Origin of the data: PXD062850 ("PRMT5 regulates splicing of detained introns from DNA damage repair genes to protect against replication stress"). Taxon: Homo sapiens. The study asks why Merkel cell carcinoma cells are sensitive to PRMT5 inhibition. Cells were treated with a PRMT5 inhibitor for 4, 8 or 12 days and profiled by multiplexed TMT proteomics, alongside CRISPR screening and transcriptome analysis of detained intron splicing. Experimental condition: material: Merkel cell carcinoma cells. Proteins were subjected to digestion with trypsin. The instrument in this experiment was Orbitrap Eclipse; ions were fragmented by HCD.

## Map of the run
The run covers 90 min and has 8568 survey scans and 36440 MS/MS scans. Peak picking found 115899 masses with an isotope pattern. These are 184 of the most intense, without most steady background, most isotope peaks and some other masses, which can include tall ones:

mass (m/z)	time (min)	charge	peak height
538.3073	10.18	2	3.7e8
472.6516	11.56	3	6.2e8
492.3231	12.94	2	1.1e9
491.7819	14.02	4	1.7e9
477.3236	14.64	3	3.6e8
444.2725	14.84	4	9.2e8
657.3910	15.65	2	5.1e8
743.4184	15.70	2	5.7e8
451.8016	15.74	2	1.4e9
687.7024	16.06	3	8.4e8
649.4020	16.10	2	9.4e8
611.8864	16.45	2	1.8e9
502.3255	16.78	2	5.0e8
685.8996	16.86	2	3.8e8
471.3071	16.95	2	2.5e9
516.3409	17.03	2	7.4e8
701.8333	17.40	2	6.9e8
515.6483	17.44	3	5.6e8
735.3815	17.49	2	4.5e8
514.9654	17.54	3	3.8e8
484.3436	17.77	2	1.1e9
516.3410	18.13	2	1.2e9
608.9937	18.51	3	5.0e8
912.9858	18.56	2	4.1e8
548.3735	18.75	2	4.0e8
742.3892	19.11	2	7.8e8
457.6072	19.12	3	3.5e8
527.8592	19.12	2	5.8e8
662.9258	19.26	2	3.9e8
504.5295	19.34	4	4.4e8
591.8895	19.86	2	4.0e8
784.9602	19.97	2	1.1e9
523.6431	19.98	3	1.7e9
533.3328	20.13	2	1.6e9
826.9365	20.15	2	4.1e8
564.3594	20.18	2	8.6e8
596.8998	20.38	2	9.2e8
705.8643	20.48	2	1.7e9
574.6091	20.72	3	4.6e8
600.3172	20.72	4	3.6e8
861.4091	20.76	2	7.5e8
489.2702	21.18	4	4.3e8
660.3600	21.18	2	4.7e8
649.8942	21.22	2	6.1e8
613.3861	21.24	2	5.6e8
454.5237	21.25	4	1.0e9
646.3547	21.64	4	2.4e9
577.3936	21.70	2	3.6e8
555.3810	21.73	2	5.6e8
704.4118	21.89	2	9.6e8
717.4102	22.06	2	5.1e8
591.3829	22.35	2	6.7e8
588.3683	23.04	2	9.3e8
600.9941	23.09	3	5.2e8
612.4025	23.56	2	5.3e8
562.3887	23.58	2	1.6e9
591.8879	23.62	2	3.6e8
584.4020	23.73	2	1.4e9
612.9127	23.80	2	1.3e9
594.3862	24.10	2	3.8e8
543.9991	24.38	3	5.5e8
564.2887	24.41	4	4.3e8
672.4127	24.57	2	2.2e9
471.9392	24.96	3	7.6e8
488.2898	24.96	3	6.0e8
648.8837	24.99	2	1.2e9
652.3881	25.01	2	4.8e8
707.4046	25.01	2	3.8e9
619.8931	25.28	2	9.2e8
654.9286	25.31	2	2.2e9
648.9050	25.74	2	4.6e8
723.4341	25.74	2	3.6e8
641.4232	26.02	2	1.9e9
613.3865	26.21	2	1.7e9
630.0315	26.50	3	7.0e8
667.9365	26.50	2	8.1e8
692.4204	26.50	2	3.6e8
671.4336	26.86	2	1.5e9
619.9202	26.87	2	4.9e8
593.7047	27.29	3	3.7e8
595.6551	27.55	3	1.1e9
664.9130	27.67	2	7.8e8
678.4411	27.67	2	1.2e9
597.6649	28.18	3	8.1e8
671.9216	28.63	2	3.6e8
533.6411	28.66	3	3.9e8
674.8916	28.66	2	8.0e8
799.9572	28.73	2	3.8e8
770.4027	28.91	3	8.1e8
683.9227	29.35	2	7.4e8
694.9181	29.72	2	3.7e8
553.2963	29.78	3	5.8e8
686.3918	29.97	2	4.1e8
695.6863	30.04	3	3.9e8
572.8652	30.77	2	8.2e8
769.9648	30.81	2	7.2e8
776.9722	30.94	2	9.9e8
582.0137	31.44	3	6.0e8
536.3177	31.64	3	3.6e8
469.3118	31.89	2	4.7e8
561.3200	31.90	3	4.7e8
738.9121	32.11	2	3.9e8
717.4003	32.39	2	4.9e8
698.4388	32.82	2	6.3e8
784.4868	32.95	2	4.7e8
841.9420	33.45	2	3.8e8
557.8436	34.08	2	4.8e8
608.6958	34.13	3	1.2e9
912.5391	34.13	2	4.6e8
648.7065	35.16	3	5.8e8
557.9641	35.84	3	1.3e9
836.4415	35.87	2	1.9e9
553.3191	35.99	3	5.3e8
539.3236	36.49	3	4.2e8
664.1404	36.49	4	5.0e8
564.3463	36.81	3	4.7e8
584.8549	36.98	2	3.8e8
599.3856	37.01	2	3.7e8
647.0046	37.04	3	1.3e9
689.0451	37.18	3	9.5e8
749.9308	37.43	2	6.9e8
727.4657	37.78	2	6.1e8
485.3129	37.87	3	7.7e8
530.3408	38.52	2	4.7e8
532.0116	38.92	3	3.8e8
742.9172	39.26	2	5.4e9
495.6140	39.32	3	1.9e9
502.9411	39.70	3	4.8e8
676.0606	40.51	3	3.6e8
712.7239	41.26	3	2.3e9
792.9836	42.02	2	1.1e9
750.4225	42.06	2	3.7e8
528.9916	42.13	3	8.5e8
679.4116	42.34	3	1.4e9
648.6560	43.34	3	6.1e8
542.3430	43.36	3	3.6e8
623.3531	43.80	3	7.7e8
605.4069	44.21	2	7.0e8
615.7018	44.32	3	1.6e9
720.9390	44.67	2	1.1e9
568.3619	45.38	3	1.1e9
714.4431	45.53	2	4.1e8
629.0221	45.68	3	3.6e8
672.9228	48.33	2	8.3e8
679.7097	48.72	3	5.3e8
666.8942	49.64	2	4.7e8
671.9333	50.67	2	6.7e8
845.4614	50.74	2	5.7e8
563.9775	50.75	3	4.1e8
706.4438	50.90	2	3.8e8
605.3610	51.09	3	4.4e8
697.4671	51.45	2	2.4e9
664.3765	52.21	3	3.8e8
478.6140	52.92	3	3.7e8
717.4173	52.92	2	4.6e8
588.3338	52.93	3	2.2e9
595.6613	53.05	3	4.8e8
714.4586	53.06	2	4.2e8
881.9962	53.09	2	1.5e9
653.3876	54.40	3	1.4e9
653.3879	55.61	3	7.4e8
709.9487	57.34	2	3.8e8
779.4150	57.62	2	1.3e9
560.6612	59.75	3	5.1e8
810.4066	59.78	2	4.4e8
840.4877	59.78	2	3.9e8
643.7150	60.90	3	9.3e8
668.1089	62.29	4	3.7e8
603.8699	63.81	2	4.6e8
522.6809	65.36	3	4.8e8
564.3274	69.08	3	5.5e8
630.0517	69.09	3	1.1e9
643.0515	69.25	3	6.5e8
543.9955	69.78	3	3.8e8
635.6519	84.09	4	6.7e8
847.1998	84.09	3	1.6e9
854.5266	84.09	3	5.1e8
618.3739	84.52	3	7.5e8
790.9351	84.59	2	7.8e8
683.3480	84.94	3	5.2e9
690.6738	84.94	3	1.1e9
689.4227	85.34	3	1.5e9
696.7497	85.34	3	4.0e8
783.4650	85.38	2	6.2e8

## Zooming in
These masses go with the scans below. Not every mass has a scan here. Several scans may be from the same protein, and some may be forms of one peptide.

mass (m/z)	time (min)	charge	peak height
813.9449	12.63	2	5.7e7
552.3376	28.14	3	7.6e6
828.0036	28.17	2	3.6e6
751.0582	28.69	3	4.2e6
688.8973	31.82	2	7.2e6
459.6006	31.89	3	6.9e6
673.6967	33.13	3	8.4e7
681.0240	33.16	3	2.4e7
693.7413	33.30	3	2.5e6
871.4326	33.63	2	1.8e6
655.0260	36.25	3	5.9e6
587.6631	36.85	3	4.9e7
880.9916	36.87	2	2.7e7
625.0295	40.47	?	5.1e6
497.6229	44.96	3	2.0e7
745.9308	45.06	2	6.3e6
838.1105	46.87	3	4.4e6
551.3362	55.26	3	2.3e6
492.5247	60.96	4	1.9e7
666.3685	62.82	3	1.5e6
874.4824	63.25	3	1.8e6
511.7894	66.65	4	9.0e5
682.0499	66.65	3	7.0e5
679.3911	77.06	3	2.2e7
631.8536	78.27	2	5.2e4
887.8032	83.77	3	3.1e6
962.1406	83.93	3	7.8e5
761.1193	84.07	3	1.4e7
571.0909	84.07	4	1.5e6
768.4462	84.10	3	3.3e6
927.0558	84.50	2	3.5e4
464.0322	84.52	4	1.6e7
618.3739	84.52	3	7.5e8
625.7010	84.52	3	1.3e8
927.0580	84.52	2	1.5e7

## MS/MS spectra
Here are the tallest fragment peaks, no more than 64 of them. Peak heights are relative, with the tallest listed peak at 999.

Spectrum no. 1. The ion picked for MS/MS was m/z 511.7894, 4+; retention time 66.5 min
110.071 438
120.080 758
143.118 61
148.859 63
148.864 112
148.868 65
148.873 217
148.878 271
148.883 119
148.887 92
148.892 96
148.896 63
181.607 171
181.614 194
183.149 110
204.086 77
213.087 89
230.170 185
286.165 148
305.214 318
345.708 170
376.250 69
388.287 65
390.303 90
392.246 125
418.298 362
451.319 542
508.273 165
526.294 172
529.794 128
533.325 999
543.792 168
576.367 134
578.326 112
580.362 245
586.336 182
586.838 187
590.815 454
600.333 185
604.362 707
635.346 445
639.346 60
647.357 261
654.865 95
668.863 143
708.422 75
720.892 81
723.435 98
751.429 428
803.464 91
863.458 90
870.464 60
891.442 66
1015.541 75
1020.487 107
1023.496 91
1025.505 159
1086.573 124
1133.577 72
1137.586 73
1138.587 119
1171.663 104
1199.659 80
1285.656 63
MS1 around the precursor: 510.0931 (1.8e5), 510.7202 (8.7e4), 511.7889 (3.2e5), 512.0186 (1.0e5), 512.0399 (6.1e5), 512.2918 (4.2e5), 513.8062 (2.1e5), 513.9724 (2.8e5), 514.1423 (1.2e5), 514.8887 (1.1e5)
ID: (+304.21)-LDAFIEALHQEK(+304.21) + a sodium ion in place of a proton (+21.982 Da) (site open)
Conf.: probable
Protein: Dynamin-like GTPase OPA1, mitochondrial (OPA1, O60313)
Fragment matches: b(2) (533.325), imm F (120.080), b(3) (604.362), y(1) (451.319), y(7)++ (590.815), imm H (110.071), b(4) (751.429), b(1) (418.298), intact tag (305.214), y(8)++ (647.357), y(2) (580.362), y(3)-H2O++ (345.708), b(9)++ (668.863), a(3) (576.367), b(7) (1086.573), a(8) (1171.663), a(4) (723.435), a(1) (390.303), y(9)++ (720.892), b(8) (1199.659), b(6) (1015.541), y(3) (708.422)

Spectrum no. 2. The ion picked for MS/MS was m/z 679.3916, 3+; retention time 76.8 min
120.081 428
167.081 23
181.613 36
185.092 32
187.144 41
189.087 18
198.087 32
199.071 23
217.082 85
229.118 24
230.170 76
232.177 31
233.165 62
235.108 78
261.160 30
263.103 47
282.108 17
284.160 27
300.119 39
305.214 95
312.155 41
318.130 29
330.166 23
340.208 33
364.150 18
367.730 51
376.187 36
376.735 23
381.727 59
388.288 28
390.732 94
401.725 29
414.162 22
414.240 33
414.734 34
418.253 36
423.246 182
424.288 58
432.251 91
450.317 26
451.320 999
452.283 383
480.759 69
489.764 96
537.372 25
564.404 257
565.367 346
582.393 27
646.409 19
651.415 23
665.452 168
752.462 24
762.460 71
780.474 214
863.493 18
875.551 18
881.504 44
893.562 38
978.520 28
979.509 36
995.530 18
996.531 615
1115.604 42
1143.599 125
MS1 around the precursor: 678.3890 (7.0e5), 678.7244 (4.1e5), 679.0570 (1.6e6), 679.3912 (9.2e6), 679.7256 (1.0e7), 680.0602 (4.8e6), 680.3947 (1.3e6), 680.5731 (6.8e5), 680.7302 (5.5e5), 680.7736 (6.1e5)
ID: (+304.21)-FLNTTDFLDTIK(+304.21)
Conf.: secure
Protein: Isocitrate dehydrogenase [NADP], mitochondrial (IDH2, P48735)
Fragment matches: y(1) (451.320), b(6) (996.531), imm F (120.081), b(1) (452.283), b(2) (565.367), y(2) (564.404), y(4) (780.474), y(3) (665.452), b(7) (1143.599), intact tag (305.214), int(TD) (217.082), int(DF-CO) (235.108), int(FL-CO) (233.165), a(1) (424.288), int(DF) (263.103), b(5) (881.504), a(7) (1115.604), int(LDT-H2O) (312.155), int(TTD-H2O) (300.119), y(5) (893.562), int(DFL) (376.187), b(6)-NH3 (979.509), int(FL) (261.160), int(TTD) (318.130), b(6)-H2O (978.520), a(2) (537.372), int(LD) (229.118), int(TD-H2O) (199.071), a(3) (651.415), int(LDT) (330.166), b(5)-H2O (863.493), int(TDF) (364.150), int(TD-CO) (189.087), y(5)-H2O (875.551)

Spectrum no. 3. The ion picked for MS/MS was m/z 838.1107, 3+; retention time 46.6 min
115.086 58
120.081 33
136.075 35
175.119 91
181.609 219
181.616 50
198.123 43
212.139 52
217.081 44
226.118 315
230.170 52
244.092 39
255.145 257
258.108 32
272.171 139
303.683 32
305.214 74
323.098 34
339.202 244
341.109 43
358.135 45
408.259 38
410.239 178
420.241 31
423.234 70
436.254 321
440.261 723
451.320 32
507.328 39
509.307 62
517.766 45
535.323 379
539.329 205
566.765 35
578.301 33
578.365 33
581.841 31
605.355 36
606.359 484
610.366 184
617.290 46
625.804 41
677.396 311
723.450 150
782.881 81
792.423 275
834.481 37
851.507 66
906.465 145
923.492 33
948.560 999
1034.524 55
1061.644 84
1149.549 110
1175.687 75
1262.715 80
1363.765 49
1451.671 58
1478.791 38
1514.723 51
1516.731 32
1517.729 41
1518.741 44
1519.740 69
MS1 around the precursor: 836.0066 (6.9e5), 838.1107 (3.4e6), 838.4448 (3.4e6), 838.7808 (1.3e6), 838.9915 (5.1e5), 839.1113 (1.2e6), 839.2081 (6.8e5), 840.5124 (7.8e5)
ID: (+304.21)-MVAADNQDTSNLPQLAVPAPR
Conf.: secure
Protein: Ankyrin repeat and KH domain-containing protein 1 (ANKHD1, Q8IWZ3)
Fragment matches: y(9) (948.560), y(4) (440.261), b(3) (606.359), b(2) (535.323), b(1) (436.254), int(PQ) (226.118), b(4) (677.396), b(5) (792.423), y(2)-NH3 (255.145), int(LPQ) (339.202), y(5) (539.329), y(6) (610.366), int(PQLA) (410.239), y(7) (723.450), b(6) (906.465), y(2) (272.171), b(8) (1149.549), y(1) (175.119), y(10) (1061.644), y(12) (1262.715), y(11) (1175.687), intact tag (305.214), y(4)-NH3 (423.234), y(8) (851.507), int(PQLAV) (509.307), b(11) (1451.671), b(7) (1034.524), y(13) (1363.765), int(DNQ) (358.135), int(DT) (217.081), int(PQ-CO) (198.123), a(2) (507.328), int(QD) (244.092), y(14) (1478.791), a(1) (408.259), y(8)-NH3 (834.481), a(3) (578.365), int(AAD) (258.108)

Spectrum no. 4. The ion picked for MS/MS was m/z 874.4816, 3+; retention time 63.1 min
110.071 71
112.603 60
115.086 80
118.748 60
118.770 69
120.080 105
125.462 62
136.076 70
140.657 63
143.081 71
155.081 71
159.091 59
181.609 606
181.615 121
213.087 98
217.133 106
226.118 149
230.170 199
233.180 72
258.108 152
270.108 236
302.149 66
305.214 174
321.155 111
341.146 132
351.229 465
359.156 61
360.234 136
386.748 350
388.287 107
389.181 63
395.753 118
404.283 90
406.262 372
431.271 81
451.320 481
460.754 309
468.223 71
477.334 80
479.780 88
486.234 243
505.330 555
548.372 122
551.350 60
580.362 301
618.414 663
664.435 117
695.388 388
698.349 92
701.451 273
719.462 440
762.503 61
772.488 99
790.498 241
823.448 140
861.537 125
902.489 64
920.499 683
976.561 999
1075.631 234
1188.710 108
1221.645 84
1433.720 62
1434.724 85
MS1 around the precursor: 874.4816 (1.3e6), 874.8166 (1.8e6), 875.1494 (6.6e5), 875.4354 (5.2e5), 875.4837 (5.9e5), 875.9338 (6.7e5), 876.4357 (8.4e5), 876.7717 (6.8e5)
ID: (+304.21)-TVLTAADVLPDGPFPQDEK(+304.21)
Conf.: secure
Protein: Coiled-coil domain-containing protein 134 (CCDC134, Q9H6E4)
Fragment matches: b(7) (976.561), y(5) (920.499), b(3) (618.414), b(2) (505.330), y(1) (451.320), b(4) (719.462), y(3) (695.388), b(1) (406.262), y(5)++ (460.754), y(2) (580.362), b(4)-H2O (701.451), b(5) (790.498), int(PDG) (270.108), b(8) (1075.631), intact tag (305.214), int(AAD) (258.108), int(PQ) (226.118), y(4) (823.448), int(PQD) (341.146), b(6) (861.537), b(9) (1188.710), imm F (120.080), b(5)-H2O (772.488), int(PD) (213.087), y(10) iso1 (1434.724), y(8) (1221.645), int(AA-CO) (115.086), a(2) (477.334), int(GP) (155.081), int(AA) (143.081), int(GPF) (302.149), y(5)-H2O (902.489), y(10) (1433.720), a(5) (762.503), int(TAAD) (359.156)

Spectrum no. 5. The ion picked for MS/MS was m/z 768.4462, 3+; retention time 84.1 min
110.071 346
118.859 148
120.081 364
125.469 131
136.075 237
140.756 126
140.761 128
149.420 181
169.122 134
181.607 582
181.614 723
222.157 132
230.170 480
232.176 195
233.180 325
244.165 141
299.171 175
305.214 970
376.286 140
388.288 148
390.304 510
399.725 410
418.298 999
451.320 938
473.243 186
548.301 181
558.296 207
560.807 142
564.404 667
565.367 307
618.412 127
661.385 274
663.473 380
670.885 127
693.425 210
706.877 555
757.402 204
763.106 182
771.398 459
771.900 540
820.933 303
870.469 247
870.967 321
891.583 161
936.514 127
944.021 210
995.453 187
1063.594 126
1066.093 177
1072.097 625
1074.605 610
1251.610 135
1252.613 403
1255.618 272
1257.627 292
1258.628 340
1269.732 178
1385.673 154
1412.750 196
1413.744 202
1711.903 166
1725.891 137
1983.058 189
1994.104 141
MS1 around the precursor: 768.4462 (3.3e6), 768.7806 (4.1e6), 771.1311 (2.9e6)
ID: (+304.21)-IFQNLNGALDEVVLK(+304.21) with a sodium ion in place of a proton (+21.982 Da); the site is not settled
Conf.: probable
Protein: Multifunctional procollagen lysine hydroxylase and glycosyltransferase LH3 (PLOD3, O60568)
Fragment matches: b(1) (418.298), intact tag (305.214), y(1) (451.320), y(2) (564.404), a(1) (390.304), y(3) (663.473), imm F (120.081), b(2) (565.367), b(3) (693.425), b(10) iso1 (1413.744), b(10) (1412.750), y(9) (1269.732), y(5) (891.583)

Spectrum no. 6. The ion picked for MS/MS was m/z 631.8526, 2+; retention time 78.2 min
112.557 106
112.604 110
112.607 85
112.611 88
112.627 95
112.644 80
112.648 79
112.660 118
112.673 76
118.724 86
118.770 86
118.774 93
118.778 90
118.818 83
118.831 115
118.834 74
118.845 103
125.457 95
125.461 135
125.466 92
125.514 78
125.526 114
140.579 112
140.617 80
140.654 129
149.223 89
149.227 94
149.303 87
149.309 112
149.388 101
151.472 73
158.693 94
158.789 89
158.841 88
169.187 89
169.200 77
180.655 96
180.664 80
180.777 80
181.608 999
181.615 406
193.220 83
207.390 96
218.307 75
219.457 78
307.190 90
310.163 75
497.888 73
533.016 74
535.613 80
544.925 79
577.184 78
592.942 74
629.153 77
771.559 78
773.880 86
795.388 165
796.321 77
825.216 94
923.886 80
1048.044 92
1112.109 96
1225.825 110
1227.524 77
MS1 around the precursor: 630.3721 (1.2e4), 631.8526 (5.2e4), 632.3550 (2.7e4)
ID: unidentified

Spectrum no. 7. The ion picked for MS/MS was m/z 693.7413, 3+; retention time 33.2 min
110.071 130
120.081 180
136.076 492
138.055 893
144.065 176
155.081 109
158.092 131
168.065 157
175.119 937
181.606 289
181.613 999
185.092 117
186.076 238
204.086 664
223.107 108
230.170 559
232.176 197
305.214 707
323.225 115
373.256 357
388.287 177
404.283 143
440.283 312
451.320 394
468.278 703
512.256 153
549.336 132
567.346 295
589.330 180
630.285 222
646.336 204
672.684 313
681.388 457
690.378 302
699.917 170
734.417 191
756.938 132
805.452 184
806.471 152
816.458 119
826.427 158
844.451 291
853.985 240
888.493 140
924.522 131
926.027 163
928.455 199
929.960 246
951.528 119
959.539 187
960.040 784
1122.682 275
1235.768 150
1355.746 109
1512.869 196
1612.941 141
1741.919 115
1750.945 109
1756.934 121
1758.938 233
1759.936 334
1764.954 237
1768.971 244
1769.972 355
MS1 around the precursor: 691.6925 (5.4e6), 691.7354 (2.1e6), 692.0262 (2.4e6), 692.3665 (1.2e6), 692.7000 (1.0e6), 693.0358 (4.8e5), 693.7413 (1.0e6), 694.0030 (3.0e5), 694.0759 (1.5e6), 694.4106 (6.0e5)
ID: (+304.21)-YVNYIK(+304.21)TSEVVR
Conf.: secure
Protein: Endoplasmic reticulum membrane protein complex subunit 7 (EMC7, Q9NPA0)
Fragment matches: y(1) (175.119), intact tag (305.214), b(1) (468.278), imm Y (136.076), b(3) (681.388), y(3) (373.256), a(1) (440.283), y(6) (690.378), b(2) (567.346), b(4) (844.451), y(7) (1122.682), b(9)++ (853.985), y(10) (1512.869), y(5) (589.330), y(9)++ (699.917), y(11)++ (806.471), y(8) (1235.768), b(2)-H2O (549.336), y(10)++ (756.938), y(1)-NH3 (158.092), a(4) (816.458)

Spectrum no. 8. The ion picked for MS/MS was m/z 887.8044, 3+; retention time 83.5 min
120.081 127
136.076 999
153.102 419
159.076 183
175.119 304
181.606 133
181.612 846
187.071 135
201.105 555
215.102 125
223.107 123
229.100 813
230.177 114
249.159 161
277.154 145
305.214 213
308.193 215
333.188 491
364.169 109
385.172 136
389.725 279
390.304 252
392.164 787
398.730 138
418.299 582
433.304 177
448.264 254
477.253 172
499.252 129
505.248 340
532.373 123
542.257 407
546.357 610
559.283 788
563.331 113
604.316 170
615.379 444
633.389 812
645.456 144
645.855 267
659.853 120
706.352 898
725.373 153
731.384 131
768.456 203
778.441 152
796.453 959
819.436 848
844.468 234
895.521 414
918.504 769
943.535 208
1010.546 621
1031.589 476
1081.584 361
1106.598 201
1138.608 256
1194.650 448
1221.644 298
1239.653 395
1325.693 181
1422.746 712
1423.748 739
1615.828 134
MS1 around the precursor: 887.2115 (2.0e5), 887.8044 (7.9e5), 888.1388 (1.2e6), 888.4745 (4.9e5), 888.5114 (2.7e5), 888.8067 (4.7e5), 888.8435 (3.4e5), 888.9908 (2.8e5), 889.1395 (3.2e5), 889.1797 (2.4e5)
ID: (+304.21)-LQSYVDAGTPMYLVIFPEGTR
Conf.: secure
Protein: 1-acyl-sn-glycerol-3-phosphate acyltransferase epsilon (AGPAT5, Q9NUQ2)
Fragment matches: imm Y (136.076), b(4) (796.453), y(6) (706.352), y(7) (819.436), int(PM) (229.100), b(3) (633.389), y(5) (559.283), int(PMY) (392.164), y(8) (918.504), y(12) iso1 (1423.748), y(12) (1422.746), b(6) (1010.546), b(2) (546.357), b(1) (418.299), int(PM-CO) (201.105), y(3) (333.188), y(9) (1031.589), y(10) (1194.650), b(3)-H2O (615.379), b(5) (895.521), y(5)-NH3 (542.257), b(9) (1239.653), b(7) (1081.584), int(PMYL) (505.248), y(1) (175.119), b(9)-H2O (1221.644), b(8) (1138.608), a(1) (390.304), intact tag (305.214), a(4) (768.456), int(GT) (159.076), y(11) (1325.693), int(PMYLV) (604.316), int(YL-CO) (249.159), b(4)-H2O (778.441), int(YL) (277.154), int(PEGT) (385.172), int(DA) (187.071), imm F (120.081), int(VD) (215.102), y(4)-NH3++ (223.107)

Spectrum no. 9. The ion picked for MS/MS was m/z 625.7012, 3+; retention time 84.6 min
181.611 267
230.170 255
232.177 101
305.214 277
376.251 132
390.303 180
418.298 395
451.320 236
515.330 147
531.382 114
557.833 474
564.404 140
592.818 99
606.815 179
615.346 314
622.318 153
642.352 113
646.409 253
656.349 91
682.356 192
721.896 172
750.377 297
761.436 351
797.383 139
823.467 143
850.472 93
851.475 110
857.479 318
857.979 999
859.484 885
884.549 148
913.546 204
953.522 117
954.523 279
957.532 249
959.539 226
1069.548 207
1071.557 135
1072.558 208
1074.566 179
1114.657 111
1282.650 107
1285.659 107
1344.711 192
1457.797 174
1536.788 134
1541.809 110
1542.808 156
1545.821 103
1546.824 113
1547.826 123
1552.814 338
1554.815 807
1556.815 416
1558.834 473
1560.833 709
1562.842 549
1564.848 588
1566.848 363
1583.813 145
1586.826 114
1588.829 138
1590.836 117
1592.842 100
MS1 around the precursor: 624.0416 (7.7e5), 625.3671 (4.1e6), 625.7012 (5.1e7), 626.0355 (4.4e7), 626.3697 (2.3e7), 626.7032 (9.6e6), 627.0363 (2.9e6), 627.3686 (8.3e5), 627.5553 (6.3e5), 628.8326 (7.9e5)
ID: unassigned

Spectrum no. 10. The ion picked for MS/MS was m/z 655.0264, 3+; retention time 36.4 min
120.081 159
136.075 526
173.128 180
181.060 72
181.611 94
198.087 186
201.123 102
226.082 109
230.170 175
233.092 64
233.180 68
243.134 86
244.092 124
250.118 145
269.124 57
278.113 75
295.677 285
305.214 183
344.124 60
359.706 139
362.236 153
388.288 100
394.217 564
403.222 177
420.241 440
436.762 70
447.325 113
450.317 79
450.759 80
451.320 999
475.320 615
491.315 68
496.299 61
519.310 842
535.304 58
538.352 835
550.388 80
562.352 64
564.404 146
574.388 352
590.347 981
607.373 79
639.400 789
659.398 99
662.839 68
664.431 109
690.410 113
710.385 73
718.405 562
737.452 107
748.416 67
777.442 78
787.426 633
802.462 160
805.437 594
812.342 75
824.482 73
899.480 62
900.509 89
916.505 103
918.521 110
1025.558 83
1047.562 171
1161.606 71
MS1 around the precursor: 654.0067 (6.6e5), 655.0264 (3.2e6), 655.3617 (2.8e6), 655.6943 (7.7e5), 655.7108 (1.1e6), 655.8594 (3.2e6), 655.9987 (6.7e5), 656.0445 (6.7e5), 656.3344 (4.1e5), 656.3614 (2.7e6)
ID: (+304.21)-DVAQSLENYTSK(+304.21)
Conf.: secure
Protein: Trafficking protein particle complex subunit 9 (TRAPPC9, Q96Q05)
Fragment matches: y(1) (451.320), b(3) (590.347), b(2) (519.310), y(2) (538.352), y(3) (639.400), b(5)-H2O (787.426), b(5) (805.437), b(4) (718.405), imm Y (136.075), b(1) (420.241), intact tag (305.214), int(SL-CO) (173.128), b(7) (1047.562), y(4) (802.462), int(NY-CO) (250.118), int(EN) (244.092), a(4) (690.410), b(6) (918.521), int(EN-H2O) (226.082), y(5) (916.505), int(SL) (201.123), b(6)-H2O (900.509), int(LE) (243.134), a(5) (777.442), int(NY) (278.113), b(8) (1161.606), a(2) (491.315), a(3) (562.352), y(5)-NH3 (899.480)

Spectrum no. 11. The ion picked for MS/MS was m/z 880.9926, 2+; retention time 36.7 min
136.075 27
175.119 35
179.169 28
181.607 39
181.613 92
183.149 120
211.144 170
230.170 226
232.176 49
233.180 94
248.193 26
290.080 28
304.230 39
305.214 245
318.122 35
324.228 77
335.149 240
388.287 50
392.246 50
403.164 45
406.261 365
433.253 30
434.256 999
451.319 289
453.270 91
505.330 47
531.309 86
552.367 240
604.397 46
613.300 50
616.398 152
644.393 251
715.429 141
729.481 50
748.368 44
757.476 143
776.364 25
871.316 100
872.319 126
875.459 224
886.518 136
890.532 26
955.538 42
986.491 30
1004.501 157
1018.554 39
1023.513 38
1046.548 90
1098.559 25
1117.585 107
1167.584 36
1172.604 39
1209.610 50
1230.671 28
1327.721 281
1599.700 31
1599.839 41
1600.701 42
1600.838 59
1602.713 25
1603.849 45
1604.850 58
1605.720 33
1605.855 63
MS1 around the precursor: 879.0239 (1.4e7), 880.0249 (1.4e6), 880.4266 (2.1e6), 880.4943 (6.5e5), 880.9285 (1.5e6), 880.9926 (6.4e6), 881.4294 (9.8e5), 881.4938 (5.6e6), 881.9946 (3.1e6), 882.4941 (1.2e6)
ID: (+304.21)-EPLLEC(+57.02)YTK(+304.21)
Conf.: secure
Protein: tRNA (adenine(58)-N(1))-methyltransferase non-catalytic subunit TRM6 (TRMT6, Q9UJA5)
Fragment matches: b(1) (434.256), a(1) (406.261), y(1) (451.319), y(8) (1327.721), b(3) (644.393), intact tag (305.214), y(2) (552.367), y(4) (875.459), int(PL) (211.144), y(5) (1004.501), a(3) (616.398), b(4) (757.476), y(3) (715.429), b(5) (886.518), int(PL-CO) (183.149), y(6) (1117.585), int(PLLE) (453.270), b(6) (1046.548), b(2) (531.309), int(PLL) (324.228), int(PLLEC(+57.02)) (613.300), b(7) (1209.610), a(4) (729.481), int(LEC(+57.02)) (403.164), a(6) (1018.554), y(5)-H2O (986.491), int(EC(+57.02)) (290.080), y(7) (1230.671), imm Y (136.075), int(PLLEC(+57.02)Y) (776.364)

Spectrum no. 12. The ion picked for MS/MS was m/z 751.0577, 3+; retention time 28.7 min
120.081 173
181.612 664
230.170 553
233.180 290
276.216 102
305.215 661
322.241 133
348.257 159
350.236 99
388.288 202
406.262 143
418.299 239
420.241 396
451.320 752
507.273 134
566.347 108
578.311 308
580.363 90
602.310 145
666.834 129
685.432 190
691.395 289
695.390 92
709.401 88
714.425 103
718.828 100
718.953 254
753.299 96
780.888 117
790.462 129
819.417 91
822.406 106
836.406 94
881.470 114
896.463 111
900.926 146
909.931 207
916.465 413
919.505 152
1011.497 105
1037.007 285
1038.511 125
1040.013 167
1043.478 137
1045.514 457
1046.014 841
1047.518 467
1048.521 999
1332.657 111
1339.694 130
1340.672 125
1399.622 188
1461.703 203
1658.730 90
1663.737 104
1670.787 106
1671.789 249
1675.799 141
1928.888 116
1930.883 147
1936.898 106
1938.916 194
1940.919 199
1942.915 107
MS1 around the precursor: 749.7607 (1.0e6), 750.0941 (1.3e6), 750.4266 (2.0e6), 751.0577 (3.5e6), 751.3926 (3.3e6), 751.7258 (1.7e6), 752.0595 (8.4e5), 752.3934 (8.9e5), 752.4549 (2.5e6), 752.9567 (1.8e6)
ID: (+304.21)-DSALVEESNGTLEEK(+304.21) and a sodium ion in place of a proton (+21.982 Da), position not fixed by the fragments
Conf.: probable
Protein: tRNA (adenine(58)-N(1))-methyltransferase non-catalytic subunit TRM6 (TRMT6, Q9UJA5)
Fragment matches: y(1) (451.320), intact tag (305.215), y(14)++ (916.465), b(1) (420.241), b(3) (578.311), b(4) (691.395), b(13) (1671.789), y(10) (1461.703), b(6) (919.505), y(8)++ (602.310), b(2) (507.273), y(9)++ (666.834), b(5) (790.462), y(11)++ (780.888), y(9) (1332.657), y(2) (580.363)

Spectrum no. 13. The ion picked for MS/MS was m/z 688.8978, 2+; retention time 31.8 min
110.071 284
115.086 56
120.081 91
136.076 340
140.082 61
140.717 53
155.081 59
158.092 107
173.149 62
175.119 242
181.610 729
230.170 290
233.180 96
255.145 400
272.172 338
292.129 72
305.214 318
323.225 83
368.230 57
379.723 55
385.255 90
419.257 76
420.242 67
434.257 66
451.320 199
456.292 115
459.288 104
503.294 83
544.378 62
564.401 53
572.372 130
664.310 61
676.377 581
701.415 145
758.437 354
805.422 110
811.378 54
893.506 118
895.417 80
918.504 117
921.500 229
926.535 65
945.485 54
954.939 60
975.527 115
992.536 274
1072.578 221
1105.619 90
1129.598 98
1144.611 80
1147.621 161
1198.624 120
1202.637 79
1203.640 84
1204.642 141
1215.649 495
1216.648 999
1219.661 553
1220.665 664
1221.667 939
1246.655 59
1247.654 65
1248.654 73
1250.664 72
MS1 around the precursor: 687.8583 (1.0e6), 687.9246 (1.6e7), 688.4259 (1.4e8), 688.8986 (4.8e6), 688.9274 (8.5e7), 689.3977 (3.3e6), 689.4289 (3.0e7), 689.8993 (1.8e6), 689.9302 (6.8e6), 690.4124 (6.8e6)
ID: (+304.21)-PGLEGYALPR
Conf.: secure
Protein: DNA replication licensing factor MCM5 (MCM5, P33992)
Fragment matches: y(6) (676.377), y(2)-NH3 (255.145), b(5) (758.437), imm Y (136.076), y(2) (272.172), intact tag (305.214), b(7) (992.536), y(1) (175.119), b(6) (921.500), b(4) (701.415), b(3) (572.372), a(6) (893.506), y(8) (918.504), y(4) (456.292), y(9) (975.527), y(7) (805.422), y(1)-NH3 (158.092), b(2) (459.288), y(3) (385.255), b(8) (1105.619), int(GYA) (292.129), a(3) (544.378), y(3)-NH3 (368.230)

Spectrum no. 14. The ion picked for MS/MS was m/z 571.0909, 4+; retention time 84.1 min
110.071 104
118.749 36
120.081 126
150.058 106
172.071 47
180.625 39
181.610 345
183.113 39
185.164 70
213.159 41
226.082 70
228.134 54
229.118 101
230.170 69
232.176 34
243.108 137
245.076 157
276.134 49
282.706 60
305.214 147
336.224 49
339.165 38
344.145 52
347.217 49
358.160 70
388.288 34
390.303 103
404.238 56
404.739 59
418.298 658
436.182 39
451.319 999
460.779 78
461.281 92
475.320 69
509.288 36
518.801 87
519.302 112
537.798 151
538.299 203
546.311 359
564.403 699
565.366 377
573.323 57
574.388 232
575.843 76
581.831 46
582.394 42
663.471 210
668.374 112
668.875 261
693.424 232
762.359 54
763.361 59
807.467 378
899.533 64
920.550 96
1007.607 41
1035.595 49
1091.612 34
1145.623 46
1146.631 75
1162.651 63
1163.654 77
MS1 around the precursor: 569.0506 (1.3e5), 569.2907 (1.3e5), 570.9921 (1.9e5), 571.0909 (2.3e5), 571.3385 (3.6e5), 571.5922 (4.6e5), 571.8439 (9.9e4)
Compared with scan 5, the neutral mass is about 21.98 Da lighter. The peaks in common include that scan's b(1), b(2), b(3), y(1), y(2) and y(3).
ID: (+304.21)-IFQNLNGALDEVVLK(+304.21)
Conf.: secure
Protein: Multifunctional procollagen lysine hydroxylase and glycosyltransferase LH3 (PLOD3, O60568)
Fragment matches: y(1) (451.319), y(2) (564.403), b(1) (418.298), b(4) (807.467), b(2) (565.366), b(3) (693.424), y(3) (663.471), int(DE) (245.076), intact tag (305.214), int(QN) (243.108), imm F (120.081), a(1) (390.303), int(LD) (229.118), b(5) (920.550), b(8) iso1 (1163.654), int(LDE) (358.160), int(VL-CO) (185.164), b(8) (1162.651), y(2)++ (282.706), int(NL) (228.134), int(DEV) (344.145), int(FQ) (276.134), int(NG) (172.071), b(8)-NH3 (1145.623), int(VL) (213.159), b(7) (1091.612)

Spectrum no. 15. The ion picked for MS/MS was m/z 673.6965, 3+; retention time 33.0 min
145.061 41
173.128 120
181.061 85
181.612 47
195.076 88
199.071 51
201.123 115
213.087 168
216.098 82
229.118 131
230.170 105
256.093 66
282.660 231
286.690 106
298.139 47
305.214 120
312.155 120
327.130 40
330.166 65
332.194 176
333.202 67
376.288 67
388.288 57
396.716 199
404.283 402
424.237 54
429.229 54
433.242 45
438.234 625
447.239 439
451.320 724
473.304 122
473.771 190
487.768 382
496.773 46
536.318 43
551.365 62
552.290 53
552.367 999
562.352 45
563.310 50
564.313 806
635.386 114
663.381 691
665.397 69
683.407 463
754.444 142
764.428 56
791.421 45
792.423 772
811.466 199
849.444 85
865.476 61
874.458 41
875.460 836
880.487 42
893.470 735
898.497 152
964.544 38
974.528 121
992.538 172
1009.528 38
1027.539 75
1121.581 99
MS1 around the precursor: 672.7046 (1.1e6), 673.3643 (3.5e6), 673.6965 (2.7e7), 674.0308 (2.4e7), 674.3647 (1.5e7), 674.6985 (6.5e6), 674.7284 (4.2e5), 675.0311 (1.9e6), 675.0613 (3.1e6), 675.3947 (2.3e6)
ID: (+304.21)-VC(+57.02)VETVESGAMTK(+304.21)
Conf.: secure
Protein: Isocitrate dehydrogenase [NADP], mitochondrial (IDH2, P48735)
Fragment matches: y(2) (552.367), b(5)-H2O (875.460), b(2) (564.313), b(4) (792.423), b(5) (893.470), y(1) (451.320), b(3) (663.381), y(3) (683.407), b(1) (404.283), y(5) (811.466), b(6) (992.538), y(6) (898.497), y(4) (754.444), int(VE) (229.118), b(6)-H2O (974.528), intact tag (305.214), int(VET-H2O) (312.155), int(TV-CO) (173.128), int(TV) (201.123), a(3) (635.386), b(7) (1121.581), int(SGA) (216.098), y(7) (1027.539), y(3)-H2O (665.397), y(3)-H2O++ (333.202), a(1) (376.288), int(VET) (330.166), a(5) (865.476), a(4) (764.428), a(2) (536.318), y(6)-H2O (880.487), int(SG) (145.061), a(6) (964.544), y(7)-H2O (1009.528)

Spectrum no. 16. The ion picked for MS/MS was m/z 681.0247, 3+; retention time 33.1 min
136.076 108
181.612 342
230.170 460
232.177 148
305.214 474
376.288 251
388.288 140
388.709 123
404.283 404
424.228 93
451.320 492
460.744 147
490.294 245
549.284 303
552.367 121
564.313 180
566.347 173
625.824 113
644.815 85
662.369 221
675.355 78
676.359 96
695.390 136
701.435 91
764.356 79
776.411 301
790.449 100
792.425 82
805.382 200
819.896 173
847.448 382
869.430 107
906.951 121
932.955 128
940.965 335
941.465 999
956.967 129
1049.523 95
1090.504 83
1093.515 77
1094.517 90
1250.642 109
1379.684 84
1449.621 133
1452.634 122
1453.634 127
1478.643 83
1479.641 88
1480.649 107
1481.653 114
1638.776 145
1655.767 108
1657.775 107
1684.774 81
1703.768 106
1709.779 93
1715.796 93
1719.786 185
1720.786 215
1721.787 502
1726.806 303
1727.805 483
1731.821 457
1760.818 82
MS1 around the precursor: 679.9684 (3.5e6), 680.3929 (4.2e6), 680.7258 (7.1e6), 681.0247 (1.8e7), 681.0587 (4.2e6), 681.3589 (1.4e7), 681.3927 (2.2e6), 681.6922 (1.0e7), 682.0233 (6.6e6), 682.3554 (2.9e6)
ID: (+304.21)-VC(+57.02)VETVESGAMTK(+304.21) and a sodium ion in place of a proton (+21.982 Da), position not fixed by the fragments
Conf.: uncertain
Protein: Isocitrate dehydrogenase [NADP], mitochondrial (IDH2, P48735), if the peptide is right
Fragment matches: y(1) (451.320), intact tag (305.214), b(1) (404.283), a(1) (376.288), b(2) (564.313), y(2) (552.367), y(7) (1049.523), b(4) (792.425), prec-NH3+++ (675.355)

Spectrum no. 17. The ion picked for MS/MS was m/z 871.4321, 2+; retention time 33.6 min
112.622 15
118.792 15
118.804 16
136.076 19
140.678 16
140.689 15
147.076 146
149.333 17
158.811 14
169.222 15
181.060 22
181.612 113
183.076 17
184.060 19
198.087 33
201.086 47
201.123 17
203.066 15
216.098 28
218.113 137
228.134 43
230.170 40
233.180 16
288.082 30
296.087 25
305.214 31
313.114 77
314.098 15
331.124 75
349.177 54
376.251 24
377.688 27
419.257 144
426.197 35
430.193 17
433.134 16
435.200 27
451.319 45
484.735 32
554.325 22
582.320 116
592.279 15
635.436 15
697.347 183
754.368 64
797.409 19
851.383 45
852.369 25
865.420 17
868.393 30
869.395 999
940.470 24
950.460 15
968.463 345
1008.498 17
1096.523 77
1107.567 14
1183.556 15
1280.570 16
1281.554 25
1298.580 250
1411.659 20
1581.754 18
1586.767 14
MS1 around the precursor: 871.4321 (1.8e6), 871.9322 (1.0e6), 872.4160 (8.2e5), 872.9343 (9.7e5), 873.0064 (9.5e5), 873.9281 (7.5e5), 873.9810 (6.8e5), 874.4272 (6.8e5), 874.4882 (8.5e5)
ID: (+304.21)-NYDGDVQSDILAQ
Conf.: secure
Protein: Isocitrate dehydrogenase [NADP], mitochondrial (IDH2, P48735)
Fragment matches: b(5) (869.395), b(6) (968.463), b(9) (1298.580), b(3) (697.347), y(1) (147.076), b(1) (419.257), y(2) (218.113), b(2) (582.320), b(7) (1096.523), int(QSD-H2O) (313.114), int(QSD) (331.124), b(4) (754.368), y(2)-NH3 (201.086), b(5)-H2O (851.383), int(VQ) (228.134), int(QS-H2O) (198.087), intact tag (305.214), int(DGD) (288.082), int(QS) (216.098), b(9)-NH3 (1281.554), b(5)-NH3 (852.369), a(6) (940.470), a(2) (554.325), b(10) (1411.659), imm Y (136.076), int(DVQS) (430.193), b(9)-H2O (1280.570), b(8) (1183.556), int(SD) (203.066), b(6)-H2O (950.460)

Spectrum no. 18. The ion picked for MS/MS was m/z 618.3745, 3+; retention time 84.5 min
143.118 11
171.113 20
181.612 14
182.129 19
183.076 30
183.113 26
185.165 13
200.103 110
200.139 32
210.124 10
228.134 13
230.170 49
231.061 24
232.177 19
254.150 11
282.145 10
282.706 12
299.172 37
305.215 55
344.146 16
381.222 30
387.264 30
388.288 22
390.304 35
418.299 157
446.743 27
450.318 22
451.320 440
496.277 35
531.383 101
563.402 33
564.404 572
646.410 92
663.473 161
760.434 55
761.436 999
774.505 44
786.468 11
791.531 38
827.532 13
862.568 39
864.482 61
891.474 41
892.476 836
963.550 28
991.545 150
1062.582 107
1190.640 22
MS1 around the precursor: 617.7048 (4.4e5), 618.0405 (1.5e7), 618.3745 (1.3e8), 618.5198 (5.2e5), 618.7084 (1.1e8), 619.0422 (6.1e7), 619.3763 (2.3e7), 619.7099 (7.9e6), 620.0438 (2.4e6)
ID: (+304.21)-LIDDMVAQVLK(+304.21)
Conf.: secure
Protein: Isocitrate dehydrogenase [NADP], mitochondrial (IDH2, P48735)
Fragment matches: b(4) (761.436), b(5) (892.476), y(2) (564.404), y(1) (451.320), y(3) (663.473), b(1) (418.299), b(6) (991.545), int(AQ) (200.103), b(7) (1062.582), b(2) (531.383), b(3) (646.410), a(5) (864.482), intact tag (305.215), y(4)-NH3 (774.505), y(5) (862.568), y(4) (791.531), int(VAQ) (299.172), a(1) (390.304), int(QV-CO) (200.139), a(6) (963.550), int(DD) (231.061), b(8) (1190.640), int(VA) (171.113), int(IDD) (344.146), int(QV) (228.134), y(2)++ (282.706), int(VA-CO) (143.118)

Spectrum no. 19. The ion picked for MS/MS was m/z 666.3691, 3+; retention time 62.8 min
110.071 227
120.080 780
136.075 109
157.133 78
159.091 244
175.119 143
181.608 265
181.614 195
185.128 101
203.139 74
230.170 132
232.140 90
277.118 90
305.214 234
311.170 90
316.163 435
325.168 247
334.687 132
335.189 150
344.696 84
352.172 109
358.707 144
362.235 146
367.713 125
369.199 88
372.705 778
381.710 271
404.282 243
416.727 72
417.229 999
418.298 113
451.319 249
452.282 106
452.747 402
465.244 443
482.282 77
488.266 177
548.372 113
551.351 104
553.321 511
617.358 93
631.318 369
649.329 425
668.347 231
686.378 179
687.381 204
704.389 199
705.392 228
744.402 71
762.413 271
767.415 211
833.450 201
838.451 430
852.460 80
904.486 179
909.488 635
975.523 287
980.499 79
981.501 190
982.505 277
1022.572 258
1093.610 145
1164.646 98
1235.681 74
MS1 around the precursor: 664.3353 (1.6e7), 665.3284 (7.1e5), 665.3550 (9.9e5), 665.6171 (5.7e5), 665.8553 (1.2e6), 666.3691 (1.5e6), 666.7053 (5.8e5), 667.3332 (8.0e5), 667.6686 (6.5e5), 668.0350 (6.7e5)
ID: (+304.21)-C(+57.02)PSIAAAIAAVN(+0.98)ALHGR
Conf.: secure
Protein: RNA-binding protein 39 (RBM39, Q14498)
Fragment matches: y(9) (909.488), y(5) (553.321), b(1) (465.244), y(8) (838.451), b(3) (649.329), b(3)-H2O (631.318), b(7) (975.523), b(4) (762.413), y(10) (1022.572), intact tag (305.214), y(6) (668.347), imm H (110.071), y(7) (767.415), b(5) (833.450), b(6) (904.486), y(11) (1093.610), y(1) (175.119), y(3)-NH3 (352.172), y(12) (1164.646), y(2) (232.140), y(3) (369.199), y(4) (482.282), y(13) (1235.681), b(4)-H2O (744.402)

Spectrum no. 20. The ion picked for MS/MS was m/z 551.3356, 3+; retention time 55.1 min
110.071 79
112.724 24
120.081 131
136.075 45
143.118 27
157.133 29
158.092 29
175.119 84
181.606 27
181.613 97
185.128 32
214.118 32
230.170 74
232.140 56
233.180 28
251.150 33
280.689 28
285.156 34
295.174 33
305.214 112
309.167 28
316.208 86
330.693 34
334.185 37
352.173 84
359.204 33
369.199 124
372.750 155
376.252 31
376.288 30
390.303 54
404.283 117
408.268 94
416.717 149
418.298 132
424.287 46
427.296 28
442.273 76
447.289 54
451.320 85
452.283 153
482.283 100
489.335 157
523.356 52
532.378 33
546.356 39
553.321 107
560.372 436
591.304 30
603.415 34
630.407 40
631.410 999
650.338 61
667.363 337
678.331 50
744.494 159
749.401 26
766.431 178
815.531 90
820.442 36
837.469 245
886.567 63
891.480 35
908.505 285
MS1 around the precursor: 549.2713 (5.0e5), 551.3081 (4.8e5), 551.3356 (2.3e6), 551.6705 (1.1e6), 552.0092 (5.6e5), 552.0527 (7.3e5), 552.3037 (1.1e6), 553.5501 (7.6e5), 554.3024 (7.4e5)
Compared with scan 19, the neutral mass is about 345.10 Da lighter. Recurring here: that scan's y(1), y(2), y(3), y(4) and y(5).
ID: (+304.21)-IAAAIAAVNALHGR
Conf.: secure
Protein: RNA-binding protein 39 (RBM39, Q14498)
Fragment matches: b(4) (631.410), b(3) (560.372), y(6) (667.363), y(9) (908.505), y(8) (837.469), y(7) (766.431), b(5) (744.494), b(2) (489.335), b(1) (418.298), y(3) (369.199), intact tag (305.214), y(5) (553.321), y(4) (482.283), b(6) (815.531), y(3)-NH3 (352.173), y(1) (175.119), imm H (110.071), b(7) (886.567), y(6)-NH3 (650.338), y(2) (232.140), a(1) (390.303), y(6)++ (334.185), y(8)-NH3 (820.442), y(9)-NH3 (891.480), a(4) (603.415), int(AVN) (285.156), a(3) (532.378), int(LH) (251.150), int(AI) (185.128), int(VN) (214.118), int(AI-CO) (157.133), y(1)-NH3 (158.092), y(7)-NH3 (749.401)

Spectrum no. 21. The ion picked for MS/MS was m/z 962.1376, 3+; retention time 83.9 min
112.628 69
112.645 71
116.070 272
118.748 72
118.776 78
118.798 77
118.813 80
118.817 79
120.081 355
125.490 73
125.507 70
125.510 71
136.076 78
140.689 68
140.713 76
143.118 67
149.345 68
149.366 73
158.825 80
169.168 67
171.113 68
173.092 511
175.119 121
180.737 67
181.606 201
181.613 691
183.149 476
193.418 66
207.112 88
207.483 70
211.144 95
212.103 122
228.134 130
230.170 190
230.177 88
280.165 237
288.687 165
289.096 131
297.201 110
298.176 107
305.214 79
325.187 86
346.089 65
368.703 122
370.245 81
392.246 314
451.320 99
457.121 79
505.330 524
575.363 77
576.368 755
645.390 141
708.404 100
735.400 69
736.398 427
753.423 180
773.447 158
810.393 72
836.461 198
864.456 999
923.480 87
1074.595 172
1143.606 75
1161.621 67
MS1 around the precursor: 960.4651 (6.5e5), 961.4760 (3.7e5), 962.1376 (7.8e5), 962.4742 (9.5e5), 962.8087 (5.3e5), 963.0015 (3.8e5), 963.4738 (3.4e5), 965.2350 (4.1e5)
ID: (+304.21)-SLAC(+57.02)QPISFSGFGAEDDDLGGLGLGP
Conf.: probable
Protein: DNA polymerase delta subunit 2 (POLD2, P49005)
Fragment matches: b(5) (864.456), b(3) (576.368), b(2) (505.330), y(2) (173.092), int(PI-CO) (183.149), b(4) (736.398), imm F (120.081), b(1) (392.246), y(1) (116.070), int(PIS-H2O) (280.165), a(5) (836.461), b(7) (1074.595), int(C(+57.02)Q) (289.096), int(LGG) (228.134), int(PIS) (298.176), a(4) (708.404), int(PI) (211.144), y(4)-H2O (325.187), intact tag (305.214), b(8)-H2O (1143.606), int(LG) (171.113), int(LG-CO) (143.118), b(8) (1161.621), int(DDD) (346.089)

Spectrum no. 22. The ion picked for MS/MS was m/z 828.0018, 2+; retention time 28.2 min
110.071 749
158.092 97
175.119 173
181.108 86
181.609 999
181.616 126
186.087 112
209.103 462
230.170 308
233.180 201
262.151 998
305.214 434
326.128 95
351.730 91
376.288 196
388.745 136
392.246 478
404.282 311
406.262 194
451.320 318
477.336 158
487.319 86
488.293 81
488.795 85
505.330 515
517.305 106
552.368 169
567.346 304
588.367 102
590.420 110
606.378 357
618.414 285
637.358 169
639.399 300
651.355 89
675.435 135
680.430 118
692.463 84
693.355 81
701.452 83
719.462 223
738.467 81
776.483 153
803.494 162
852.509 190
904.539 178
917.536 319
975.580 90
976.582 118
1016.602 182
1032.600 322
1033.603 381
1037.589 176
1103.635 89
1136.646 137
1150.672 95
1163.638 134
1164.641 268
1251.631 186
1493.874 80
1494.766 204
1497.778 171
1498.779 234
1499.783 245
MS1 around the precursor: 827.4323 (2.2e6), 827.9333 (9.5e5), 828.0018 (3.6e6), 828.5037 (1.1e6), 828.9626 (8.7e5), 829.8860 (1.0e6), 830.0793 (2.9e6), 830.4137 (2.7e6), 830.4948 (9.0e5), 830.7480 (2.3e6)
ID: (+304.21)-SLLGQNVSTK(+304.21)
Conf.: secure
Protein: Trafficking protein particle complex subunit 9 (TRAPPC9, Q96Q05)
Fragment matches: b(2) (505.330), b(1) (392.246), intact tag (305.214), b(6) (917.536), y(1) (451.320), y(3) (639.399), b(3) (618.414), y(5) (852.509), b(7) (1016.602), y(7) (1037.589), y(2) (552.368), b(5) (803.494), a(2) (477.336), b(4) (675.435), a(3) (590.420), y(8) (1150.672), b(8) (1103.635), b(2)-H2O (487.319), y(4) (738.467)

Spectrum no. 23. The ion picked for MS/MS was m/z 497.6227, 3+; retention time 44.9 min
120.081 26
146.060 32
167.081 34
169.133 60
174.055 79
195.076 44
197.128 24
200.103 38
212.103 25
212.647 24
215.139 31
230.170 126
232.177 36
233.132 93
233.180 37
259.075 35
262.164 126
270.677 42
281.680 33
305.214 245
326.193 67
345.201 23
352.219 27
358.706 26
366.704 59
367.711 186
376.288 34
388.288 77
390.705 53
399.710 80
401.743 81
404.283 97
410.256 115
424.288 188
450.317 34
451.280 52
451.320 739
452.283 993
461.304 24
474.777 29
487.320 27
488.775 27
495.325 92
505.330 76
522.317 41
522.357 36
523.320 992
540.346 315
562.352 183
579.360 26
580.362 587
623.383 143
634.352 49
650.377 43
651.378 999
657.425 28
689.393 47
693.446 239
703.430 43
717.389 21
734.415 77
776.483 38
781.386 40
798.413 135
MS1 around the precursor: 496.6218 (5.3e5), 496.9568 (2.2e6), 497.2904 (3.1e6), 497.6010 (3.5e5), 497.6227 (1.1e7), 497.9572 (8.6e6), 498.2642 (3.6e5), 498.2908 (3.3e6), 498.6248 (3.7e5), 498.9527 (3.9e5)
ID: (+304.21)-FAQM(+15.99)LEK(+304.21)
Conf.: secure
Protein: Isocitrate dehydrogenase [NADP], mitochondrial (IDH2, P48735)
Fragment matches: b(3) (651.378), b(1) (452.283), b(2) (523.320), y(1) (451.320), y(2) (580.362), intact tag (305.214), y(3) (693.446), a(1) (424.288), y(2)-H2O (562.352), a(3) (623.383), b(4) (798.413), a(2) (495.325), b(4)-CH4SO (734.415), b(3)-NH3 (634.352), b(4)-NH3 (781.386), int(AQ) (200.103), y(4)-CH4SO (776.483), y(2)-H2O++ (281.680), imm F (120.081)

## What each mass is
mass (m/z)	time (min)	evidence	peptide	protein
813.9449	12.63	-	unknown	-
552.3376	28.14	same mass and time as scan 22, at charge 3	(+304.21)-SLLGQNVSTK(+304.21)	TRAPPC9
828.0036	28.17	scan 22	(+304.21)-SLLGQNVSTK(+304.21)	TRAPPC9
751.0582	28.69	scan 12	(+304.21)-DSALVEESNGTLEEK(+304.21) with a sodium ion in place of a proton (+21.982 Da); the site is not settled	TRMT6
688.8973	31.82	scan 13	(+304.21)-PGLEGYALPR	MCM5
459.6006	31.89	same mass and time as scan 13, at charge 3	(+304.21)-PGLEGYALPR	MCM5
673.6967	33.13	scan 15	(+304.21)-VC(+57.02)VETVESGAMTK(+304.21)	IDH2
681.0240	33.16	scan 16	(+304.21)-VC(+57.02)VETVESGAMTK(+304.21), carrying a sodium ion in place of a proton (+21.982 Da) at an undetermined site (only a guess)	IDH2, if the peptide is right
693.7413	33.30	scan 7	(+304.21)-YVNYIK(+304.21)TSEVVR	EMC7
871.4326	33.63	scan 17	(+304.21)-NYDGDVQSDILAQ	IDH2
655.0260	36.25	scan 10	(+304.21)-DVAQSLENYTSK(+304.21)	TRAPPC9
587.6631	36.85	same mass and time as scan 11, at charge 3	(+304.21)-EPLLEC(+57.02)YTK(+304.21)	TRMT6
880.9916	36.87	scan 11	(+304.21)-EPLLEC(+57.02)YTK(+304.21)	TRMT6
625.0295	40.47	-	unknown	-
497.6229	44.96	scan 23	(+304.21)-FAQM(+15.99)LEK(+304.21)	IDH2
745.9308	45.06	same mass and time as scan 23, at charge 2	(+304.21)-FAQM(+15.99)LEK(+304.21)	IDH2
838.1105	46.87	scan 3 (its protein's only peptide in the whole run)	(+304.21)-MVAADNQDTSNLPQLAVPAPR	ANKHD1 (rests on one peptide)
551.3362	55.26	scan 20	(+304.21)-IAAAIAAVNALHGR	RBM39
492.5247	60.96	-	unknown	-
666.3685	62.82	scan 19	(+304.21)-C(+57.02)PSIAAAIAAVN(+0.98)ALHGR	RBM39
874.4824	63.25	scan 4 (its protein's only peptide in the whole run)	(+304.21)-TVLTAADVLPDGPFPQDEK(+304.21)	CCDC134 (rests on one peptide)
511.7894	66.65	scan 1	(+304.21)-LDAFIEALHQEK(+304.21) plus a sodium ion in place of a proton (+21.982 Da), site not determined	OPA1
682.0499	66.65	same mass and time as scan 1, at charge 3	(+304.21)-LDAFIEALHQEK(+304.21) with a sodium ion in place of a proton (+21.982 Da); the site is not settled	OPA1
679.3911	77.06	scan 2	(+304.21)-FLNTTDFLDTIK(+304.21)	IDH2
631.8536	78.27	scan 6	unknown	-
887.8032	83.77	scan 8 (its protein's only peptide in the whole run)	(+304.21)-LQSYVDAGTPMYLVIFPEGTR	AGPAT5 (rests on one peptide)
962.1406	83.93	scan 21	(+304.21)-SLAC(+57.02)QPISFSGFGAEDDDLGGLGLGP	POLD2
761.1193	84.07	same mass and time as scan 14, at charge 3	(+304.21)-IFQNLNGALDEVVLK(+304.21)	PLOD3
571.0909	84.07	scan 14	(+304.21)-IFQNLNGALDEVVLK(+304.21)	PLOD3
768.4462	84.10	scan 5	(+304.21)-IFQNLNGALDEVVLK(+304.21) with a sodium ion in place of a proton (+21.982 Da) (unlocalised)	PLOD3
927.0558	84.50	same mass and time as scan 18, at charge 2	(+304.21)-LIDDMVAQVLK(+304.21)	IDH2
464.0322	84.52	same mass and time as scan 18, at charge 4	(+304.21)-LIDDMVAQVLK(+304.21)	IDH2
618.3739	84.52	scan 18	(+304.21)-LIDDMVAQVLK(+304.21)	IDH2
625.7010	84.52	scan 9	unknown	-
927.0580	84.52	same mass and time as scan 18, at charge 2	(+304.21)-LIDDMVAQVLK(+304.21)	IDH2

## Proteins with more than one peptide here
- Scans 2, 15, 17, 18 and 23: 5 peptides of Isocitrate dehydrogenase [NADP], mitochondrial (IDH2, P48735). These scans cover residues 289-299, 310-322, 394-413 and 431-442 of its 452 residues. Scan 16 may belong here too.
- Scans 10 and 22: 2 peptides of Trafficking protein particle complex subunit 9 (TRAPPC9, Q96Q05). These scans cover residues 502-513 and 559-568 of its 1148 residues.
- Scans 11 and 12: 2 peptides of tRNA (adenine(58)-N(1))-methyltransferase non-catalytic subunit TRM6 (TRMT6, Q9UJA5). These scans cover residues 281-295 and 405-413 of its 497 residues.
- Scans 19 and 20: 2 peptides of RNA-binding protein 39 (RBM39, Q14498). These scans cover residues 478-494 of its 530 residues.